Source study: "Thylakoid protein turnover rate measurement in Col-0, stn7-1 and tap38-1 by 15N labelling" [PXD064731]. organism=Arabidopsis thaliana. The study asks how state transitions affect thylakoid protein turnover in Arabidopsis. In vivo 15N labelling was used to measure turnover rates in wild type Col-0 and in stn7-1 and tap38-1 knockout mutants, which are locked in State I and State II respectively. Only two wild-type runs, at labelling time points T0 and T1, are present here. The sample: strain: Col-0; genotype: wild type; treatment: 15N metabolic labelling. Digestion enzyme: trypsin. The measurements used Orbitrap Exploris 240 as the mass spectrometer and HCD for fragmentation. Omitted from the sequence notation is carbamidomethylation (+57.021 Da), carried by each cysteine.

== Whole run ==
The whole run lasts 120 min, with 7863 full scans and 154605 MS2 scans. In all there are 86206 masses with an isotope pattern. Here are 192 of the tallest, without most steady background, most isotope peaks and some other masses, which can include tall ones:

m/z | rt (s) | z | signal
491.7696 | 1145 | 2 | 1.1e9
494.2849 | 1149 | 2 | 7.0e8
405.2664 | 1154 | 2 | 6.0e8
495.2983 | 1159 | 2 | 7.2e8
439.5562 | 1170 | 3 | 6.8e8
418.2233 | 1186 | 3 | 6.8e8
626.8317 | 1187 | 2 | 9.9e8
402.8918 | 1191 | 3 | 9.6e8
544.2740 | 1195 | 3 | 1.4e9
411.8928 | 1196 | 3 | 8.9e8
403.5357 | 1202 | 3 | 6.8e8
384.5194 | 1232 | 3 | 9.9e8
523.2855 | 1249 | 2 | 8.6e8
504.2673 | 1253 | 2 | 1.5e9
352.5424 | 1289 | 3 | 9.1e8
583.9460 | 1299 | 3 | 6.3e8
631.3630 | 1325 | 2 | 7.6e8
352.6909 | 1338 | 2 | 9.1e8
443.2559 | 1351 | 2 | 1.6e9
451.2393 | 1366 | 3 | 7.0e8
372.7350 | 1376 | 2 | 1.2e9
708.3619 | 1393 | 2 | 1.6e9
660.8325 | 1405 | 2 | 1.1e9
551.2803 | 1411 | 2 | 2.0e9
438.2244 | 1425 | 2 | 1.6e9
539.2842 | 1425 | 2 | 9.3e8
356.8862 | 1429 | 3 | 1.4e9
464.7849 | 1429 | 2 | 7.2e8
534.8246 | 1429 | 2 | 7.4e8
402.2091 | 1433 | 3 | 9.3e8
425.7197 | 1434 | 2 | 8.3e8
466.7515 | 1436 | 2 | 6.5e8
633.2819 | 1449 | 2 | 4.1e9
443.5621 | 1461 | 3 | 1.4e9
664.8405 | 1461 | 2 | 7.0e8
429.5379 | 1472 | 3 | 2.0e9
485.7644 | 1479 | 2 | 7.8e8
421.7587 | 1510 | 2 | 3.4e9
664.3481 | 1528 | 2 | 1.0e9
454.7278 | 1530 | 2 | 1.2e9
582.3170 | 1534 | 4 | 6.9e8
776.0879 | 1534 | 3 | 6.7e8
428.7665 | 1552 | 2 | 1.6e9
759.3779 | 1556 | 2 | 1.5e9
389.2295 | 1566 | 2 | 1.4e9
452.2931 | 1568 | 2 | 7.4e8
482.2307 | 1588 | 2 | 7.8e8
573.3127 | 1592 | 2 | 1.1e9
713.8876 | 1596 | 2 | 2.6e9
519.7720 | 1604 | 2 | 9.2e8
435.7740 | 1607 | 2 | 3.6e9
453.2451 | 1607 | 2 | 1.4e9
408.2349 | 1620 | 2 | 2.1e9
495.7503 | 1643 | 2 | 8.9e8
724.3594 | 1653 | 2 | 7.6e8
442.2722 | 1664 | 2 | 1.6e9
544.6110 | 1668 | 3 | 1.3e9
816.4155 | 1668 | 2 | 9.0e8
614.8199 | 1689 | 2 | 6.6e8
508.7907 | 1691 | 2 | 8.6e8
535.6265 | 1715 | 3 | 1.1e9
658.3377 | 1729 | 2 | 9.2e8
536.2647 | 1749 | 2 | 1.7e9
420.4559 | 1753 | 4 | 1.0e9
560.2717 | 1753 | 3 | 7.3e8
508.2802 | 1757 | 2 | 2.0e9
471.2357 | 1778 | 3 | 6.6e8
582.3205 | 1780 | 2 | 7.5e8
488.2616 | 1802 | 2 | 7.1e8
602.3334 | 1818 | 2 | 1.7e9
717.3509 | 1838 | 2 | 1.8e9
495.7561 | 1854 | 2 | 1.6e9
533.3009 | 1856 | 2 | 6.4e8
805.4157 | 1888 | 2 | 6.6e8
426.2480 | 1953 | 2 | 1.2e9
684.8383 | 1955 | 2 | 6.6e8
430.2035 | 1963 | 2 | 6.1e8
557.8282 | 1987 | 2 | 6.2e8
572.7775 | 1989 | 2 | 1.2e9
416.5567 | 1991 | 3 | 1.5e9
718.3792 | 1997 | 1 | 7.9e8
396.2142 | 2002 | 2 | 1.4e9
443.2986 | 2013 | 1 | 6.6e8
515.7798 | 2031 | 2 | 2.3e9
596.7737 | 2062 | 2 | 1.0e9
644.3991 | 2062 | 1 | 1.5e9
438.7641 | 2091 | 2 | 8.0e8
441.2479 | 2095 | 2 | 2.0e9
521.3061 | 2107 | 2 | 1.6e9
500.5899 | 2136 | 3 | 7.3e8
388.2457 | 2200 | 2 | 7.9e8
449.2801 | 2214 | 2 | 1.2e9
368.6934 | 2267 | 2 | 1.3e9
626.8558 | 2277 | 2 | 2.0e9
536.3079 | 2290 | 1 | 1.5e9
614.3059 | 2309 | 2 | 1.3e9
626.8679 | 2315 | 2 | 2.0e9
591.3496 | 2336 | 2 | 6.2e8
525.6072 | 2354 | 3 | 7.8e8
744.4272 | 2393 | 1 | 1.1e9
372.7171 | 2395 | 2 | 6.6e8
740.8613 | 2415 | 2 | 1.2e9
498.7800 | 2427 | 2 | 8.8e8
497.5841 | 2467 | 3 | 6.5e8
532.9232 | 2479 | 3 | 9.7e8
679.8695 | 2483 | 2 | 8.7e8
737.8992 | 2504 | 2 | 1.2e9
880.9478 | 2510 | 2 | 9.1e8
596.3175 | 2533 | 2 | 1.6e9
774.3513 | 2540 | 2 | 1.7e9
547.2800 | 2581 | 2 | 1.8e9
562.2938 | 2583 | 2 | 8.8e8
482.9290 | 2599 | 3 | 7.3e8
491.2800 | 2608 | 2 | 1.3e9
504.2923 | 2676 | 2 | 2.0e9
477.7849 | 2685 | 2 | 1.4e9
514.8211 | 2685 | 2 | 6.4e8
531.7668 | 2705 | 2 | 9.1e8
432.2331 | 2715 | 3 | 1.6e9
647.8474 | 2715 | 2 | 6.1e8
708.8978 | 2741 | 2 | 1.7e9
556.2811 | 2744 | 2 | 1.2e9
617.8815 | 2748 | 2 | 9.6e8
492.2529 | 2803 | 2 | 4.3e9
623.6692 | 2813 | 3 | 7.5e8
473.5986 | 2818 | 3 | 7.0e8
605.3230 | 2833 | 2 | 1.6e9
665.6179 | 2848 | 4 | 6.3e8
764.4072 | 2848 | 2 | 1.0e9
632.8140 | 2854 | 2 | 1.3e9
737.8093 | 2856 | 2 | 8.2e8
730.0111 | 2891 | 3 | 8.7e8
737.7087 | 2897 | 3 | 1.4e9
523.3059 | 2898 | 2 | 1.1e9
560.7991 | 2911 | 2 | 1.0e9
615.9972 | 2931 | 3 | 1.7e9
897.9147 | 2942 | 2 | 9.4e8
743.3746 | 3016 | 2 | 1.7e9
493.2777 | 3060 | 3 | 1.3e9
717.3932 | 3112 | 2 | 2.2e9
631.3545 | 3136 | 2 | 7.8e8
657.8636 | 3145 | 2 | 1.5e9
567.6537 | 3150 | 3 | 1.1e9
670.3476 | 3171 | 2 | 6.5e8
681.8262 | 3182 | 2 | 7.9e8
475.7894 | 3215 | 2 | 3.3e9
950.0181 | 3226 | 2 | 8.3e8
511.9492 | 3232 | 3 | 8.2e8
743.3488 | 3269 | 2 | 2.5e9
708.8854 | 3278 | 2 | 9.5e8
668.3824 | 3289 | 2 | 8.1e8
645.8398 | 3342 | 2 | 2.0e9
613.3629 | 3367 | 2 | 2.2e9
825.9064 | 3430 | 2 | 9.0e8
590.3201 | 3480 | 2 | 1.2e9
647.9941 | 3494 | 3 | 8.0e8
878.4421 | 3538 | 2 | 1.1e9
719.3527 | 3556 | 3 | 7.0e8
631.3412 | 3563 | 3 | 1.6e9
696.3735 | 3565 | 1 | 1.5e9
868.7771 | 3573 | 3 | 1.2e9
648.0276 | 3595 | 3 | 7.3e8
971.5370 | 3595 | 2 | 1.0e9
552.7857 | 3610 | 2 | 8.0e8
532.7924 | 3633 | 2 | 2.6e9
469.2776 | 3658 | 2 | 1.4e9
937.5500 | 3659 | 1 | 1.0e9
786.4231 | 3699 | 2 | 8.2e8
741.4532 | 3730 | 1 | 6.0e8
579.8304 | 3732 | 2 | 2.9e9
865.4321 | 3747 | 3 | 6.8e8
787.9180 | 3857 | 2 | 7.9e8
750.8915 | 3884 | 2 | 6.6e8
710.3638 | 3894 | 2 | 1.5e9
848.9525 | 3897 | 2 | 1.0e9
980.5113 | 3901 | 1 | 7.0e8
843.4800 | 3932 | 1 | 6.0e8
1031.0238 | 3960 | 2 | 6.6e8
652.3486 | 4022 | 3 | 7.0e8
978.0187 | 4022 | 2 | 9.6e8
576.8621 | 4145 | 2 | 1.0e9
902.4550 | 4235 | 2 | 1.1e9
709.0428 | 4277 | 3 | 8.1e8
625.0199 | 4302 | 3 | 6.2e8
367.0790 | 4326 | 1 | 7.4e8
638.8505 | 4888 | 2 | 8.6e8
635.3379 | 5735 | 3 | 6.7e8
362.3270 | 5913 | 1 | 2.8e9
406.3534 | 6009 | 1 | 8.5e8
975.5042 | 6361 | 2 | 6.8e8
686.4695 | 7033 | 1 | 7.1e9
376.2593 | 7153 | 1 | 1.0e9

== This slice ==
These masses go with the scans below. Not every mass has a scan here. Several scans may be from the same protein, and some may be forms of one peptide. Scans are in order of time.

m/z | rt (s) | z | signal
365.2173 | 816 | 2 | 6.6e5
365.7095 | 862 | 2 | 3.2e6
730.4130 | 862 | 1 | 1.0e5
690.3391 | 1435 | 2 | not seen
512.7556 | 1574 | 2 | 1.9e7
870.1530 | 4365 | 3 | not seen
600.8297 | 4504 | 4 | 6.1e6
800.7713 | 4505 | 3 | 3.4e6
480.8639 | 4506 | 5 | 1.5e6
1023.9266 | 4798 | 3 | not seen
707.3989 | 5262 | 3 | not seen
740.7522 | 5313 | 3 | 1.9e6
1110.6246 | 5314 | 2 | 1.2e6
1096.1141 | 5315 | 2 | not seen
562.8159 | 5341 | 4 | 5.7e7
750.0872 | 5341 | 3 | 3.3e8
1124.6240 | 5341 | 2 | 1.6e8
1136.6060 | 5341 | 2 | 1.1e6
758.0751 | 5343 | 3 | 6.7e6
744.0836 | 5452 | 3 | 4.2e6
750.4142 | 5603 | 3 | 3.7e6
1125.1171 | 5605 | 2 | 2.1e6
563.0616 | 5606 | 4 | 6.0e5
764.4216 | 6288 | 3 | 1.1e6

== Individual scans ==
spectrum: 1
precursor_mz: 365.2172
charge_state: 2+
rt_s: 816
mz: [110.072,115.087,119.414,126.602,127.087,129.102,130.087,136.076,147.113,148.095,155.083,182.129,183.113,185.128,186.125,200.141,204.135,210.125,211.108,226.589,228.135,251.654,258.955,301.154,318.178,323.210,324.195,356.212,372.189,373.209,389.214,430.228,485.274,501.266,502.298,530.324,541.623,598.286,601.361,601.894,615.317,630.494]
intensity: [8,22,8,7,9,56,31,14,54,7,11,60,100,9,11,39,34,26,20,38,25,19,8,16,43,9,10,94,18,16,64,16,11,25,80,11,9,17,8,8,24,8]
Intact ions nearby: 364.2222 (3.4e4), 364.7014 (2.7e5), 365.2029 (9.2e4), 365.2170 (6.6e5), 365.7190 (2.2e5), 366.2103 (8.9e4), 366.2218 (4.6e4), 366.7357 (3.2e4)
Best candidate: QVLANGK - 99%
Protein: Cytochrome f (petA, P56771)
Assignments:
  129.102 y1-H2O
  130.087 y1-NH3
  147.113 y1
  185.128 internal-LA
  186.125 y2-H2O
  200.141 a2
  204.135 y2
  210.125 b2-H2O
  211.108 b2-NH3
  228.135 b2
  251.654 y5^2+
  301.154 y3-NH3
  318.178 y3
  323.210 b3-H2O
  324.195 b3-NH3
  356.212 precursor-H2O^2+
  372.189 y4-NH3
  389.214 y4
  485.274 y5-NH3
  502.298 y5
  601.361 y6

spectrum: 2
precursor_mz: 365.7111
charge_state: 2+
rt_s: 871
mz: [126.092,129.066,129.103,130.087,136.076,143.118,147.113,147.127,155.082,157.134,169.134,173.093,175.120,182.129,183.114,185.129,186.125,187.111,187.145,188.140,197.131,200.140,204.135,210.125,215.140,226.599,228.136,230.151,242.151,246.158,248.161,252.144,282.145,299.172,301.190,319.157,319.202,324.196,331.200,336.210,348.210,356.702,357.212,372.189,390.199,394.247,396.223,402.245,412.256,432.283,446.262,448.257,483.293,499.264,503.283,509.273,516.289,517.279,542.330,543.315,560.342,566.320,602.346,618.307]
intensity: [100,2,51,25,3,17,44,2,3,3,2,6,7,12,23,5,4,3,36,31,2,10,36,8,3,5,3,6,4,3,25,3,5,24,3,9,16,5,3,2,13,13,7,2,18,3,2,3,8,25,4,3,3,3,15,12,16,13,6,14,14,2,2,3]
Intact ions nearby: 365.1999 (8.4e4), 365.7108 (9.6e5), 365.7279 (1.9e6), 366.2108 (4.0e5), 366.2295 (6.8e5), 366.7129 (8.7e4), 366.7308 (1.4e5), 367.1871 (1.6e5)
Compared with scan 1, this peptide measures about 0.99 Da heavier. The peaks in common include that scan's b2, y1 and y2. Moved by the same mass, divided by the ion's charge: scan 1's y3 to 319.157, y4 to 390.199, y5 to 503.283, y5^2+ to 252.144, y6 to 602.346.
Best candidate: QVLAN[Deamidated]GK - 99%
Protein: Cytochrome f (petA, P56771)
Assignments:
  129.103 y1-H2O
  130.087 y1-NH3
  147.113 y1
  186.125 y2-H2O
  187.111 y2-NH3
  200.140 a2
  204.135 y2
  210.125 b2-H2O
  228.136 b2
  252.144 y5^2+
  319.157 y3
  324.196 b3-NH3
  356.702 precursor-H2O^2+
  372.189 y4-H2O
  390.199 y4
  394.247 b4-H2O
  412.256 b4
  503.283 y5
  509.273 b5-H2O
  602.346 y6

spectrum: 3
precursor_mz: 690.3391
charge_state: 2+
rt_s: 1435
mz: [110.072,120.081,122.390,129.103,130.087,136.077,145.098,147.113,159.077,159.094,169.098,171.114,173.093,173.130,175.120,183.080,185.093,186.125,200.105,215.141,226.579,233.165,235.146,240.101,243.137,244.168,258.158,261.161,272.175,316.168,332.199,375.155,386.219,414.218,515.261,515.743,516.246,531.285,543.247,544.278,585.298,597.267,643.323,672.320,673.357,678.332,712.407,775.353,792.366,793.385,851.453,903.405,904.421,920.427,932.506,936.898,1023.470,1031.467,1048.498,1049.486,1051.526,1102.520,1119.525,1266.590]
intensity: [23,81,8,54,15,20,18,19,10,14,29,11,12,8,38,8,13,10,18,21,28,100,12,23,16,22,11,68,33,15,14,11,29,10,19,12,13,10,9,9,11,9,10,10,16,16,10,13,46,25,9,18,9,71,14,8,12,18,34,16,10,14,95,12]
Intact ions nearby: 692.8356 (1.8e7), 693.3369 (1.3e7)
Best candidate: IFAQQNYENPR - 99%
Protein: Cytochrome f (petA, P56771)
Assignments:
  120.081 F immonium
  136.077 Y immonium
  175.120 y1
  200.105 internal-AQ
  233.165 a2
  261.161 b2
  272.175 y2
  332.199 b3
  386.219 y3
  515.261 y4
  515.743 y8-H2O^2+
  516.246 y8-H2O^2+ isotope
  678.332 y5
  775.353 y6-NH3
  792.366 y6
  903.405 y7-NH3
  920.427 y7
  1031.467 y8-NH3
  1048.498 y8
  1119.525 y9
  1266.590 y10

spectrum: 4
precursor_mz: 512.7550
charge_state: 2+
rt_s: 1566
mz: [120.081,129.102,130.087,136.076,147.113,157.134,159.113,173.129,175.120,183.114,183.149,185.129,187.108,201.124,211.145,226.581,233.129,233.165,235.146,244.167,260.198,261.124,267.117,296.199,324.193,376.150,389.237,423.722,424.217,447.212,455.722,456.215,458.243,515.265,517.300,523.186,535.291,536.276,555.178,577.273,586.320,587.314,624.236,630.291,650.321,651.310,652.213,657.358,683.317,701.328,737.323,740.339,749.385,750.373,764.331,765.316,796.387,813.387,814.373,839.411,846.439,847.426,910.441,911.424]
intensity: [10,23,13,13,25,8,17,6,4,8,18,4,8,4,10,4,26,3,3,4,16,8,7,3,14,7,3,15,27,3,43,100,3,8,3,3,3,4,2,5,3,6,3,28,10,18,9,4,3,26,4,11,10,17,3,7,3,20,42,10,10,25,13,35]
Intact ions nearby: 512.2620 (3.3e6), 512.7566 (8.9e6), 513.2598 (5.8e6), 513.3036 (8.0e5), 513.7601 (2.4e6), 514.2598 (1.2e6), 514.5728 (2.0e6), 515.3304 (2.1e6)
Best candidate: IPYDM[Oxidation]Q[Deamidated]LK - 98%
Protein: Cytochrome f (petA, P56771)
Assignments:
  129.102 y1-H2O
  130.087 y1-NH3
  136.076 Y immonium
  147.113 y1
  183.149 a2
  211.145 b2
  260.198 y2
  376.150 internal-PYD
  389.237 y3
  424.217 y7-CH4SO^2+
  447.212 y7-H2O^2+
  456.215 y7^2+
  523.186 internal-PYDM[Oxidation]
  536.276 y4
  555.178 internal-YDM[Oxidation]Q[Deamidated]
  651.310 y5
  737.323 a6
  750.373 y6-CH4SO
  765.316 b6
  814.373 y6
  847.426 y7-CH4SO
  911.424 y7

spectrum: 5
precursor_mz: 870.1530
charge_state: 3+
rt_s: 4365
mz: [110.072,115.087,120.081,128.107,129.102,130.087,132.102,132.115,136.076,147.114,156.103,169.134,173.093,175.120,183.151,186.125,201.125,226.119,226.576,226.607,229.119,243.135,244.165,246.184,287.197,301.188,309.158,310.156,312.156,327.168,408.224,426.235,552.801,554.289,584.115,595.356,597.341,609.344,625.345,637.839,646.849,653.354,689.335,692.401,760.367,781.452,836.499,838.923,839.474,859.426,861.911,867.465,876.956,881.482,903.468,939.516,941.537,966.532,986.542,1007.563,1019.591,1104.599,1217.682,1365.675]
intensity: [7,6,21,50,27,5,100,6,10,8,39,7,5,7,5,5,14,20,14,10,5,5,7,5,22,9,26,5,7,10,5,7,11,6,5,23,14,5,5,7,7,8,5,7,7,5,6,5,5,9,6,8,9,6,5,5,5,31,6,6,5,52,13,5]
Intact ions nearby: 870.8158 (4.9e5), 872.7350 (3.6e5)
Best candidate: ANKPVDIEVPQTVLPDTVFEAVVK - 90%
Protein: Cytochrome f (petA, P56771)
Assignments:
  120.081 F immonium
  129.102 y1-H2O
  130.087 y1-NH3
  147.114 y1
  246.184 y2
  309.158 internal-PQT-H2O
  312.156 internal-PVD
  327.168 internal-PQT
  426.235 internal-VPQT
  552.801 y10^2+
  609.344 y11^2+
  637.839 b12-H2O^2+
  646.849 b12^2+
  653.354 internal-PVDIEV
  692.401 y6
  867.465 b8
  966.532 b9
  1104.599 y10
  1217.682 y11

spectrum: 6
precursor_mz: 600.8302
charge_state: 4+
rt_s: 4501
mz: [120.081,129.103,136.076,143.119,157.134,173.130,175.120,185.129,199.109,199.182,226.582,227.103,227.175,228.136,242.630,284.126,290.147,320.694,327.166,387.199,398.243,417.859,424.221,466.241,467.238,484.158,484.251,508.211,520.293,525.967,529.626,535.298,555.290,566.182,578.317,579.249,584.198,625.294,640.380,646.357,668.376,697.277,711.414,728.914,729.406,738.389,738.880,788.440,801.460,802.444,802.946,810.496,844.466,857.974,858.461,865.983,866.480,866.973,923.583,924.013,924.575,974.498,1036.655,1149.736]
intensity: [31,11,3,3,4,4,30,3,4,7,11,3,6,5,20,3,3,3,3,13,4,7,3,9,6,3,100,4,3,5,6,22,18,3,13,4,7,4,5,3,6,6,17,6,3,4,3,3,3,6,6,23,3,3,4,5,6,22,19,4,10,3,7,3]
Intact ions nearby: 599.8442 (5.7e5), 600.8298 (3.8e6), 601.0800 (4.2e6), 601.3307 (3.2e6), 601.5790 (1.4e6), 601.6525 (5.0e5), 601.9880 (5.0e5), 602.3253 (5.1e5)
Best candidate: KGALNVGAVLILPEGFELAPPDR, carrying an aluminium ion in place of three protons (+23.958 Da) at an undetermined site - 90%
Protein: Cytochrome f (petA, P56771)
Assignments:
  120.081 F immonium
  157.134 internal-AL-CO
  175.120 y1
  185.129 internal-AL
  199.182 internal-LI-CO
  227.175 internal-LI
  228.136 internal-LN
  242.630 y4^2+
  290.147 y2
  320.694 b7^2+
  387.199 y3
  398.243 internal-ALNV
  466.241 y4-H2O
  484.251 y4
  555.290 y5
  584.198 internal-PE[Cation:Al]GFE
  640.380 b7
  668.376 y6
  697.277 internal-PE[Cation:Al]GFEL
  711.414 b8
  728.914 b15^2+
  802.444 b16^2+
  802.946 b16^2+ isotope
  810.496 b9
  857.974 b17-H2O^2+
  858.461 b17-NH3^2+
  866.973 b17^2+
  923.583 b10
  1036.655 b11
  1149.736 b12

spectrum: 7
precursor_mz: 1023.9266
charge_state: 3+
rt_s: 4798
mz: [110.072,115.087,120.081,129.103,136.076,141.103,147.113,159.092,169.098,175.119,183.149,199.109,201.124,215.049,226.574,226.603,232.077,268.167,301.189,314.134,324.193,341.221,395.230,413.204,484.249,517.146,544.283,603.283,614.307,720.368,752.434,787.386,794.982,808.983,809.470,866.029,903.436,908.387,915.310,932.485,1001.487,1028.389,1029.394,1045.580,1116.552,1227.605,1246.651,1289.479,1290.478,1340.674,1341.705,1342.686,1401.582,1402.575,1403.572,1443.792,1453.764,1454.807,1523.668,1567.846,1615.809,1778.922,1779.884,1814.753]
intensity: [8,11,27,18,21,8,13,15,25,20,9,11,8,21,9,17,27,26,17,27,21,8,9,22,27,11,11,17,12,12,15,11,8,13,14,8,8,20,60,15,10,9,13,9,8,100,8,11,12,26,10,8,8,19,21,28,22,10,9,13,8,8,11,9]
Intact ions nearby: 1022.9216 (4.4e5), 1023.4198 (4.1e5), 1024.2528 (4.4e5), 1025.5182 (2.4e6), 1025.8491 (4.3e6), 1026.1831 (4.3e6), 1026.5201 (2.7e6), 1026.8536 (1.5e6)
Best candidate: [Gln->pyro-Glu]-QVLANGKKGALNVGAVLILPEGFELAPPDR - 90%
Protein: Cytochrome f (petA, P56771)
Assignments:
  120.081 F immonium
  175.119 y1
  324.193 b3
  341.221 internal-GAVL
  395.230 b4
  484.249 y4
  614.307 y11^2+
  752.434 b16^2+
  808.983 b17^2+
  1001.487 y9
  1227.605 y11
  1340.674 y12
  1453.764 y13

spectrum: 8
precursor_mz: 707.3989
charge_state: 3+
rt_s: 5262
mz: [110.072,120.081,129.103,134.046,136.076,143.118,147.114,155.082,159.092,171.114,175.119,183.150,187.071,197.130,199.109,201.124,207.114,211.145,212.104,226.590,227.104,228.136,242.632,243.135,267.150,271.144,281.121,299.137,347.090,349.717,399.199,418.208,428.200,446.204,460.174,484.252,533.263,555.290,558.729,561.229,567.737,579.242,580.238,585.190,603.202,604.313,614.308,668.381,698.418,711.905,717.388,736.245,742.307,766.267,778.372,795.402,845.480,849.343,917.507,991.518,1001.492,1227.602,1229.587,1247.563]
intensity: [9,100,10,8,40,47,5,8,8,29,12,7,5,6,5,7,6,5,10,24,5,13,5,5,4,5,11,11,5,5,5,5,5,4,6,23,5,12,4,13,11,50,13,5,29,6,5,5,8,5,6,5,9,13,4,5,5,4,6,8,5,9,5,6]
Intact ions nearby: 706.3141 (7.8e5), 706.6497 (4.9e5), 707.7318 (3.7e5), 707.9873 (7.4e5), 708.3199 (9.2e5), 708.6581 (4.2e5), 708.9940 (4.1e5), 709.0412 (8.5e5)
Compared with scan 6, this peptide measures about 280.12 Da lighter. Shared peaks include scan 6's y1, y4, y4^2+, y5 and y6.
Best candidate: LNVGAVLILPEGFELAPPDR - 80%
Protein: Cytochrome f (petA, P56771), if the peptide is right
Assignments:
  120.081 F immonium
  175.119 y1
  228.136 b2
  242.632 y4^2+
  484.252 y4
  555.290 y5
  614.308 y11^2+
  668.381 y6
  1001.492 y9
  1227.602 y11

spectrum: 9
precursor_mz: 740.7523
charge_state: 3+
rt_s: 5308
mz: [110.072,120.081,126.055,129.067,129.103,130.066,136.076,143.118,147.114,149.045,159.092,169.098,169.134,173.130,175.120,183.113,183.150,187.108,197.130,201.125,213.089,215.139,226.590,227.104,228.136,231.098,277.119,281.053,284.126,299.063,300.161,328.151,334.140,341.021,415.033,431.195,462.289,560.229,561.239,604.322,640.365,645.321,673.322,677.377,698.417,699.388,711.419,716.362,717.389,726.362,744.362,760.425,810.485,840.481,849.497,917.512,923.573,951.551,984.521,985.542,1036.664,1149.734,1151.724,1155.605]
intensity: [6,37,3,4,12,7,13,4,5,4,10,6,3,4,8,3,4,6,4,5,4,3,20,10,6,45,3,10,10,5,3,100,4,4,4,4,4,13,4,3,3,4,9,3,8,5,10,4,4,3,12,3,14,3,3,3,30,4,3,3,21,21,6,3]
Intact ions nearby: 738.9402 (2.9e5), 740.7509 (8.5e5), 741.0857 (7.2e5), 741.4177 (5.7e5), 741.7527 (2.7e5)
Relative to scan 6, this peptide measures about 180.06 Da lighter. Shared peaks include that scan's b8, b9, b10, b11 and b12.
Best candidate: KGALNVGAVLILPEGFELAPPD - 90%
Protein: Cytochrome f (petA, P56771)
Assignments:
  120.081 b3-H2O^2+
  129.067 internal-GA
  169.098 b2-NH3
  213.089 y2-H2O
  227.104 internal-PE
  228.136 internal-LN
  231.098 y2
  277.119 internal-FE
  284.126 internal-PEG
  328.151 y3
  334.140 internal-EGF
  431.195 internal-PEGF
  462.289 b10^2+
  673.322 internal-PEGFEL
  711.419 b8
  810.485 b9
  923.573 b10
  1036.664 b11
  1149.734 b12

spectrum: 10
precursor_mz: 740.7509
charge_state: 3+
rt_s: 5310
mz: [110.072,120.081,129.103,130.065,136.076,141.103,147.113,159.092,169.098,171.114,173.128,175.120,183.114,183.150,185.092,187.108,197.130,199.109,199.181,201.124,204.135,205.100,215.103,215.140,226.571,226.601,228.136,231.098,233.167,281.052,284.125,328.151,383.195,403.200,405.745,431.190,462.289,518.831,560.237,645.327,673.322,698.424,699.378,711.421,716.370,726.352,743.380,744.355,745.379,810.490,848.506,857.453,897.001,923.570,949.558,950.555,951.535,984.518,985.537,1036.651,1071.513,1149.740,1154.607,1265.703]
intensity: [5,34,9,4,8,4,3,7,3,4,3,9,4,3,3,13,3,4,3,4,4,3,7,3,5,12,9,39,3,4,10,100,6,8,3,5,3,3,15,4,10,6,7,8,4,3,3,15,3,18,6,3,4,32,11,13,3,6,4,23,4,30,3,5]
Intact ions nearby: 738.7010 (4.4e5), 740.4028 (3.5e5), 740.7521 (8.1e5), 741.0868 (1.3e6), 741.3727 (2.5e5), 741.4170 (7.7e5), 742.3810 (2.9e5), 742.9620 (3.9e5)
Same precursor as scan 9 and at about the same time. The peaks in common include that scan's b8, b9, b10, b10^2+, b11, b12, y2 and y3.
Best candidate: KGALNVGAVLILPEGFELAPPD - 90%
Protein: Cytochrome f (petA, P56771)
Assignments:
  120.081 b3-H2O^2+
  169.098 b2-NH3
  171.114 internal-AV
  228.136 internal-LN
  231.098 y2
  284.125 internal-PEG
  328.151 y3
  405.745 b9^2+
  462.289 b10^2+
  518.831 b11^2+
  560.237 internal-PEGFE
  673.322 internal-PEGFEL
  711.421 b8
  810.490 b9
  923.570 b10
  1036.651 b11
  1071.513 y10
  1149.740 b12

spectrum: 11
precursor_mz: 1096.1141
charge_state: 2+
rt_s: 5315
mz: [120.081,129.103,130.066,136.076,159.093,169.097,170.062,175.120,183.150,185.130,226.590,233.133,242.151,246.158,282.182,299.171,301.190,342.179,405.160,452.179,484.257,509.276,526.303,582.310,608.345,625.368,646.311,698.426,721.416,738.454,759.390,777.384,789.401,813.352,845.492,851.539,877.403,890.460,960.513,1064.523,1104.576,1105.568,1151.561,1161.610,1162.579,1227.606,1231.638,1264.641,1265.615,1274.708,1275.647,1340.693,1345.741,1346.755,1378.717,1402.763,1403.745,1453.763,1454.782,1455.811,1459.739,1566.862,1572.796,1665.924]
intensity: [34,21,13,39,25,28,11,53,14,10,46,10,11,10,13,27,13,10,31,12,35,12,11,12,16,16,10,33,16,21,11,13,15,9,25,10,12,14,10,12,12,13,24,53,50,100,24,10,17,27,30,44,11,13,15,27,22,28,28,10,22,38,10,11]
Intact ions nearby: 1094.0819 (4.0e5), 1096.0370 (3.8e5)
Against scan 7, the neutral mass is about 878.54 Da lighter. Recurring here: scan 7's y1, y4, y11, y12 and y13.
Best candidate: ALNVGAVLILPEGFELAPPDR - 90%
Protein: Cytochrome f (petA, P56771)
Assignments:
  120.081 F immonium
  175.120 y1
  185.130 b2
  282.182 internal-LAP
  299.171 b3
  342.179 internal-NVGA
  484.257 y4
  509.276 b6-NH3
  526.303 b6
  608.345 b7-NH3
  625.368 b7
  721.416 b8-NH3
  738.454 b8
  851.539 b9
  1227.606 y11
  1340.693 y12
  1453.763 y13
  1566.862 y14
  1665.924 y15

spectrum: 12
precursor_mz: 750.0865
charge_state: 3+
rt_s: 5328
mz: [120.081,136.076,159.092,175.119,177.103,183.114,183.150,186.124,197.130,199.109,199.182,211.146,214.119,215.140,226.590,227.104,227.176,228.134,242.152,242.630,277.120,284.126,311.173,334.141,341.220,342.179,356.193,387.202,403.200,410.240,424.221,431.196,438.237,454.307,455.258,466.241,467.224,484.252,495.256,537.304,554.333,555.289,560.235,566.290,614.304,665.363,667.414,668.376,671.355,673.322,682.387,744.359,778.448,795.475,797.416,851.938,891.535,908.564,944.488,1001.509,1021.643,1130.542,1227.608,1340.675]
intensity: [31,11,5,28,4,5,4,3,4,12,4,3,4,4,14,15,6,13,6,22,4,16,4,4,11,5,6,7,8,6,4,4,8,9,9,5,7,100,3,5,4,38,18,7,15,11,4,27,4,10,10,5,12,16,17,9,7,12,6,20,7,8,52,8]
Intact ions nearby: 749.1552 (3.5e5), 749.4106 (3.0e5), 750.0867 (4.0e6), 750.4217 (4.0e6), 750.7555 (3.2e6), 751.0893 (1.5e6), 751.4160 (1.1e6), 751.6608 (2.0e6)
Compared with scan 11, the neutral mass is about 57.02 Da heavier. Shared peaks include that scan's y1, y4, y11 and y12. Moved by the same mass: that scan's b2 to 242.152 (b3 here), b3 to 356.193 (b4 here), b7 to 682.387 (b8 here), b8 to 795.475 (b9 here), b9 to 908.564 (b10 here).
Best candidate: GALNVGAVLILPEGFELAPPDR - 99%
Protein: Cytochrome f (petA, P56771)
Assignments:
  120.081 F immonium
  175.119 y1
  183.150 internal-LP-CO
  186.124 internal-NV-CO
  199.109 internal-PE-CO
  199.182 internal-LI-CO
  211.146 internal-LP
  214.119 internal-NV
  227.104 internal-PE
  227.176 internal-LI
  228.134 internal-LN
  242.152 b3
  242.630 y4^2+
  277.120 internal-FE
  284.126 internal-PEG
  334.141 internal-EGF
  341.220 internal-GAVL
  342.179 internal-NVGA
  356.193 b4
  387.202 y3
  431.196 internal-PEGF
  438.237 b5-NH3
  455.258 b5
  466.241 y4-H2O
  467.224 y4-NH3
  484.252 y4
  495.256 b6-NH3
  555.289 y5
  560.235 internal-PEGFE
  566.290 b7-NH3
  614.304 y11^2+
  665.363 b8-NH3
  668.376 y6
  673.322 internal-PEGFEL
  682.387 b8
  778.448 b9-NH3
  795.475 b9
  797.416 y7
  891.535 b10-NH3
  908.564 b10
  944.488 y8
  1001.509 y9
  1021.643 b11
  1130.542 y10
  1227.608 y11
  1340.675 y12

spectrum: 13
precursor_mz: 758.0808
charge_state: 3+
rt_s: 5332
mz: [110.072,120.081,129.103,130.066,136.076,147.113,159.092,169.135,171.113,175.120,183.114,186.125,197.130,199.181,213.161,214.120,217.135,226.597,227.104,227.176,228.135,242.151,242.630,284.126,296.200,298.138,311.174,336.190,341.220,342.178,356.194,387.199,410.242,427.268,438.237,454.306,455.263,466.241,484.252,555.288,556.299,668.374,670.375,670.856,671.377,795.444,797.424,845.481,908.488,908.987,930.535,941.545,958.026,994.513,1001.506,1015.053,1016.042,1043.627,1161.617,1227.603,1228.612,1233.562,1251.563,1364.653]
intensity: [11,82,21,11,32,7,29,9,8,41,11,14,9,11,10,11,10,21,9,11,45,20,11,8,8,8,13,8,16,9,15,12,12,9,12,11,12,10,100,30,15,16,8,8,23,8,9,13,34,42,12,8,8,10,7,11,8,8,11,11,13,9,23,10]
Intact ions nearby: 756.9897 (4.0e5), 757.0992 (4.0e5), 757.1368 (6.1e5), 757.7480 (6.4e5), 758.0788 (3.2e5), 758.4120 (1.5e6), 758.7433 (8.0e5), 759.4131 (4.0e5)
Against scan 12, the neutral mass is about 23.98 Da heavier. The peaks in common include scan 12's y1, y3, y4, y4^2+, y5, y6, y7 and y9. Moved by the same mass: that scan's y12 to 1364.653.
Best candidate: GALNVGAVLILPEGFELAPPDR + an aluminium ion in place of three protons (+23.958 Da) (site open) - 90%
Protein: Cytochrome f (petA, P56771)
Assignments:
  120.081 F immonium
  171.113 internal-AV
  175.120 y1
  186.125 internal-NV-CO
  199.181 internal-LI-CO
  213.161 internal-VL
  214.120 internal-NV
  227.176 internal-LI
  228.135 internal-LN
  242.151 b3
  242.630 y4^2+
  341.220 internal-GAVL
  342.178 internal-NVGA
  356.194 b4
  387.199 y3
  427.268 a5
  438.237 b5-NH3
  455.263 b5
  466.241 y4-H2O
  484.252 y4
  555.288 y5
  668.374 y6
  797.424 y7
  1001.506 y9
  1016.042 y19^2+
  1233.562 y11-H2O
  1251.563 y11
  1364.653 y12

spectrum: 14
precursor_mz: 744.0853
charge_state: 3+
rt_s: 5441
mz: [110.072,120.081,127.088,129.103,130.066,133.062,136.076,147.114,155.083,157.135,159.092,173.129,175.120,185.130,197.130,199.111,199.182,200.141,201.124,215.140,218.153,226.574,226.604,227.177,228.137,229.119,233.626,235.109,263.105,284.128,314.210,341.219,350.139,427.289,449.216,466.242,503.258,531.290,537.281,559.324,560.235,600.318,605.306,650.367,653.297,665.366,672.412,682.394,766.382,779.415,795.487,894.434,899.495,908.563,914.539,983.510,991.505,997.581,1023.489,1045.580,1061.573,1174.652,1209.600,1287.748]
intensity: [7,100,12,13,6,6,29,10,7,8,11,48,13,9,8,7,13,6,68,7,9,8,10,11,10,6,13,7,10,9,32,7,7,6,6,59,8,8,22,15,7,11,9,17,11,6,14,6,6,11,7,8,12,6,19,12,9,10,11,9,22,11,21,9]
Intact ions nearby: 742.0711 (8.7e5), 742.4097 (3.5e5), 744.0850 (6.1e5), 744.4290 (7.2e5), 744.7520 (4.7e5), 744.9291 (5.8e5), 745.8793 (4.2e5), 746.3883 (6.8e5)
Best candidate: GALNVGAVLILPEGFELAPPD[Dehydrated]R - 40%
Protein: Cytochrome f (petA, P56771), if the peptide is right
Assignments:
  120.081 F immonium
  175.120 y1
  228.137 internal-VGA
  233.626 y4^2+
  284.128 internal-PEG
  341.219 internal-GAVL
  449.216 y4-NH3
  466.242 y4
  537.281 y5
  605.306 y11^2+
  650.367 y6
  665.366 b8-NH3
  682.394 b8
  779.415 y7
  795.487 b9
  908.563 b10
  983.510 y9
  1209.600 y11
  1287.748 b14-NH3

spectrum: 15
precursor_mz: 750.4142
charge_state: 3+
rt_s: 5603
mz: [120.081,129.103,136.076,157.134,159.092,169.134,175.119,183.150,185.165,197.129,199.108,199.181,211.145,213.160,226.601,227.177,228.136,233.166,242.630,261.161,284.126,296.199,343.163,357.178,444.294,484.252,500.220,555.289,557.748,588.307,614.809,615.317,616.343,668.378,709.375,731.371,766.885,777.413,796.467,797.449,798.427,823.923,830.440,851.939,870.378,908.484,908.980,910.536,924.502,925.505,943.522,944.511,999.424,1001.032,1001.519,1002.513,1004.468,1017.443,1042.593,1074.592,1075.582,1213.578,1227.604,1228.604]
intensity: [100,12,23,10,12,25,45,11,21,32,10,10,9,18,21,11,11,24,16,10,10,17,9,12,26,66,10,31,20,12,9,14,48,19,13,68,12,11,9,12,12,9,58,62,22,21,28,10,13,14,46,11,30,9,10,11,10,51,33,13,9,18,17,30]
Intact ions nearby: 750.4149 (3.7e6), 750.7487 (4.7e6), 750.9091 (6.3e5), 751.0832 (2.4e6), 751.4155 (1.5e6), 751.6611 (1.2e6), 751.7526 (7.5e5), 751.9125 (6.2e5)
Compared with scan 12, this peptide measures about 0.98 Da heavier. Shared peaks include scan 12's y1, y4, y4^2+, y5, y6, y9 and y11. Moved by the same mass: scan 12's b4 to 357.178, b9 to 796.467.
Best candidate: GALN[Deamidated]VGAVLILPEGFELAPPDR - 85%
Protein: Cytochrome f (petA, P56771)
Assignments:
  120.081 F immonium
  175.119 y1
  228.136 internal-VGA
  242.630 y4^2+
  284.126 internal-PEG
  343.163 internal-N[Deamidated]VGA
  357.178 b4
  484.252 y4
  555.289 y5
  668.378 y6
  796.467 b9
  1001.519 y9
  1227.604 y11

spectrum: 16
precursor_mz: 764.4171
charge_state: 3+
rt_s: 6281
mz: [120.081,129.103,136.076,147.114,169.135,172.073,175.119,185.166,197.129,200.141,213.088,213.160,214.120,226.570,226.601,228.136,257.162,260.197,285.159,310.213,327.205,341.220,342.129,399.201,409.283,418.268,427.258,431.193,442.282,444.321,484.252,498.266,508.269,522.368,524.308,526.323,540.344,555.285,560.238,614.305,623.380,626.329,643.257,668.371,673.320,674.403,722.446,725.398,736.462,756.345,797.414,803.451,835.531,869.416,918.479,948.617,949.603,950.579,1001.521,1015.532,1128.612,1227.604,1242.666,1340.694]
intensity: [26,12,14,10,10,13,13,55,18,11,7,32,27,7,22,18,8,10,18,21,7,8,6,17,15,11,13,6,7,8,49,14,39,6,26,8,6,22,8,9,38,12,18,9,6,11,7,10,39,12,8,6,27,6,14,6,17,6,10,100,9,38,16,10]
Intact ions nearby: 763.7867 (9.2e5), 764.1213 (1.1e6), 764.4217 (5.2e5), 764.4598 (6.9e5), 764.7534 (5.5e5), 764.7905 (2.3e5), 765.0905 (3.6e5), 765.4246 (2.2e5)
Against scan 12, the neutral mass is about 42.99 Da heavier. Shared peaks include scan 12's y1, y4, y6, y7, y9, y11, y11^2+ and y12.
Best candidate: [Carbamyl]-GALNVGAVLILPEGFELAPPDR - 90%
Protein: Cytochrome f (petA, P56771)
Assignments:
  120.081 F immonium
  172.073 b2
  175.119 y1
  228.136 internal-VGA
  257.162 a3
  285.159 b3
  327.205 internal-LNV
  341.220 internal-GAVL
  399.201 b4
  431.193 internal-PEGF
  484.252 y4
  498.266 b5
  555.285 b6
  560.238 internal-PEGFE
  614.305 y11^2+
  626.329 b7
  668.371 y6
  673.320 internal-PEGFEL
  725.398 b8
  797.414 y7
  1001.521 y9
  1227.604 y11
  1340.694 y12

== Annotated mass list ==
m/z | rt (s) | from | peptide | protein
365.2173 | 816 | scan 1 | QVLANGK | petA
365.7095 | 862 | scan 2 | QVLAN[Deamidated]GK | petA
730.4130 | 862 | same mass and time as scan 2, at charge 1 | QVLAN[Deamidated]GK | petA
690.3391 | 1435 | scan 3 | IFAQQNYENPR | petA
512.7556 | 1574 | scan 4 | IPYDM[Oxidation]Q[Deamidated]LK | petA
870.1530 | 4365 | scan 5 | ANKPVDIEVPQTVLPDTVFEAVVK | petA
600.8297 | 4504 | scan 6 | KGALNVGAVLILPEGFELAPPDR plus an aluminium ion in place of three protons (+23.958 Da), site not determined | petA
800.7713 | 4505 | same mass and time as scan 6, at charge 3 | KGALNVGAVLILPEGFELAPPDR and an aluminium ion in place of three protons (+23.958 Da), position not fixed by the fragments | petA
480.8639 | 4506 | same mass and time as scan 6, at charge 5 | KGALNVGAVLILPEGFELAPPDR with an aluminium ion in place of three protons (+23.958 Da) (unlocalised) | petA
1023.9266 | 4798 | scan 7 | [Gln->pyro-Glu]-QVLANGKKGALNVGAVLILPEGFELAPPDR | petA
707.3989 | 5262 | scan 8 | LNVGAVLILPEGFELAPPDR (uncertain) | petA, if the peptide is right
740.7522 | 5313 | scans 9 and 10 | KGALNVGAVLILPEGFELAPPD | petA
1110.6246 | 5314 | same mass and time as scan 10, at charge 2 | KGALNVGAVLILPEGFELAPPD | petA
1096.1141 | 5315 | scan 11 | ALNVGAVLILPEGFELAPPDR | petA
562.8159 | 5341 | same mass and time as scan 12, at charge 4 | GALNVGAVLILPEGFELAPPDR | petA
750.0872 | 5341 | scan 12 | GALNVGAVLILPEGFELAPPDR | petA
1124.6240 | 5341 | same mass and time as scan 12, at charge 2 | GALNVGAVLILPEGFELAPPDR | petA
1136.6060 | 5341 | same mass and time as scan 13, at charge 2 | GALNVGAVLILPEGFELAPPDR with an aluminium ion in place of three protons (+23.958 Da) (unlocalised) | petA
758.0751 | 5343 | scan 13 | GALNVGAVLILPEGFELAPPDR, carrying an aluminium ion in place of three protons (+23.958 Da) at an undetermined site | petA
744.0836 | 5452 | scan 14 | GALNVGAVLILPEGFELAPPD[Dehydrated]R (only a guess) | petA, if the peptide is right
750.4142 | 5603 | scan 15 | GALN[Deamidated]VGAVLILPEGFELAPPDR | petA
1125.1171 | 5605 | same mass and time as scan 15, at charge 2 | GALN[Deamidated]VGAVLILPEGFELAPPDR | petA
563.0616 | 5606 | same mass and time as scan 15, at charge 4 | GALN[Deamidated]VGAVLILPEGFELAPPDR | petA
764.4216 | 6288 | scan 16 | [Carbamyl]-GALNVGAVLILPEGFELAPPDR | petA

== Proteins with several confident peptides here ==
- Scans 1, 2, 3, 4, 5, 6, 7, 9, 10, 11, 12, 13, 15 and 16: 9 peptides of Cytochrome f (petA, P56771). These scans cover residues 38-48 and 62-123 of its 320 residues. Scans 8 and 14 may belong here too.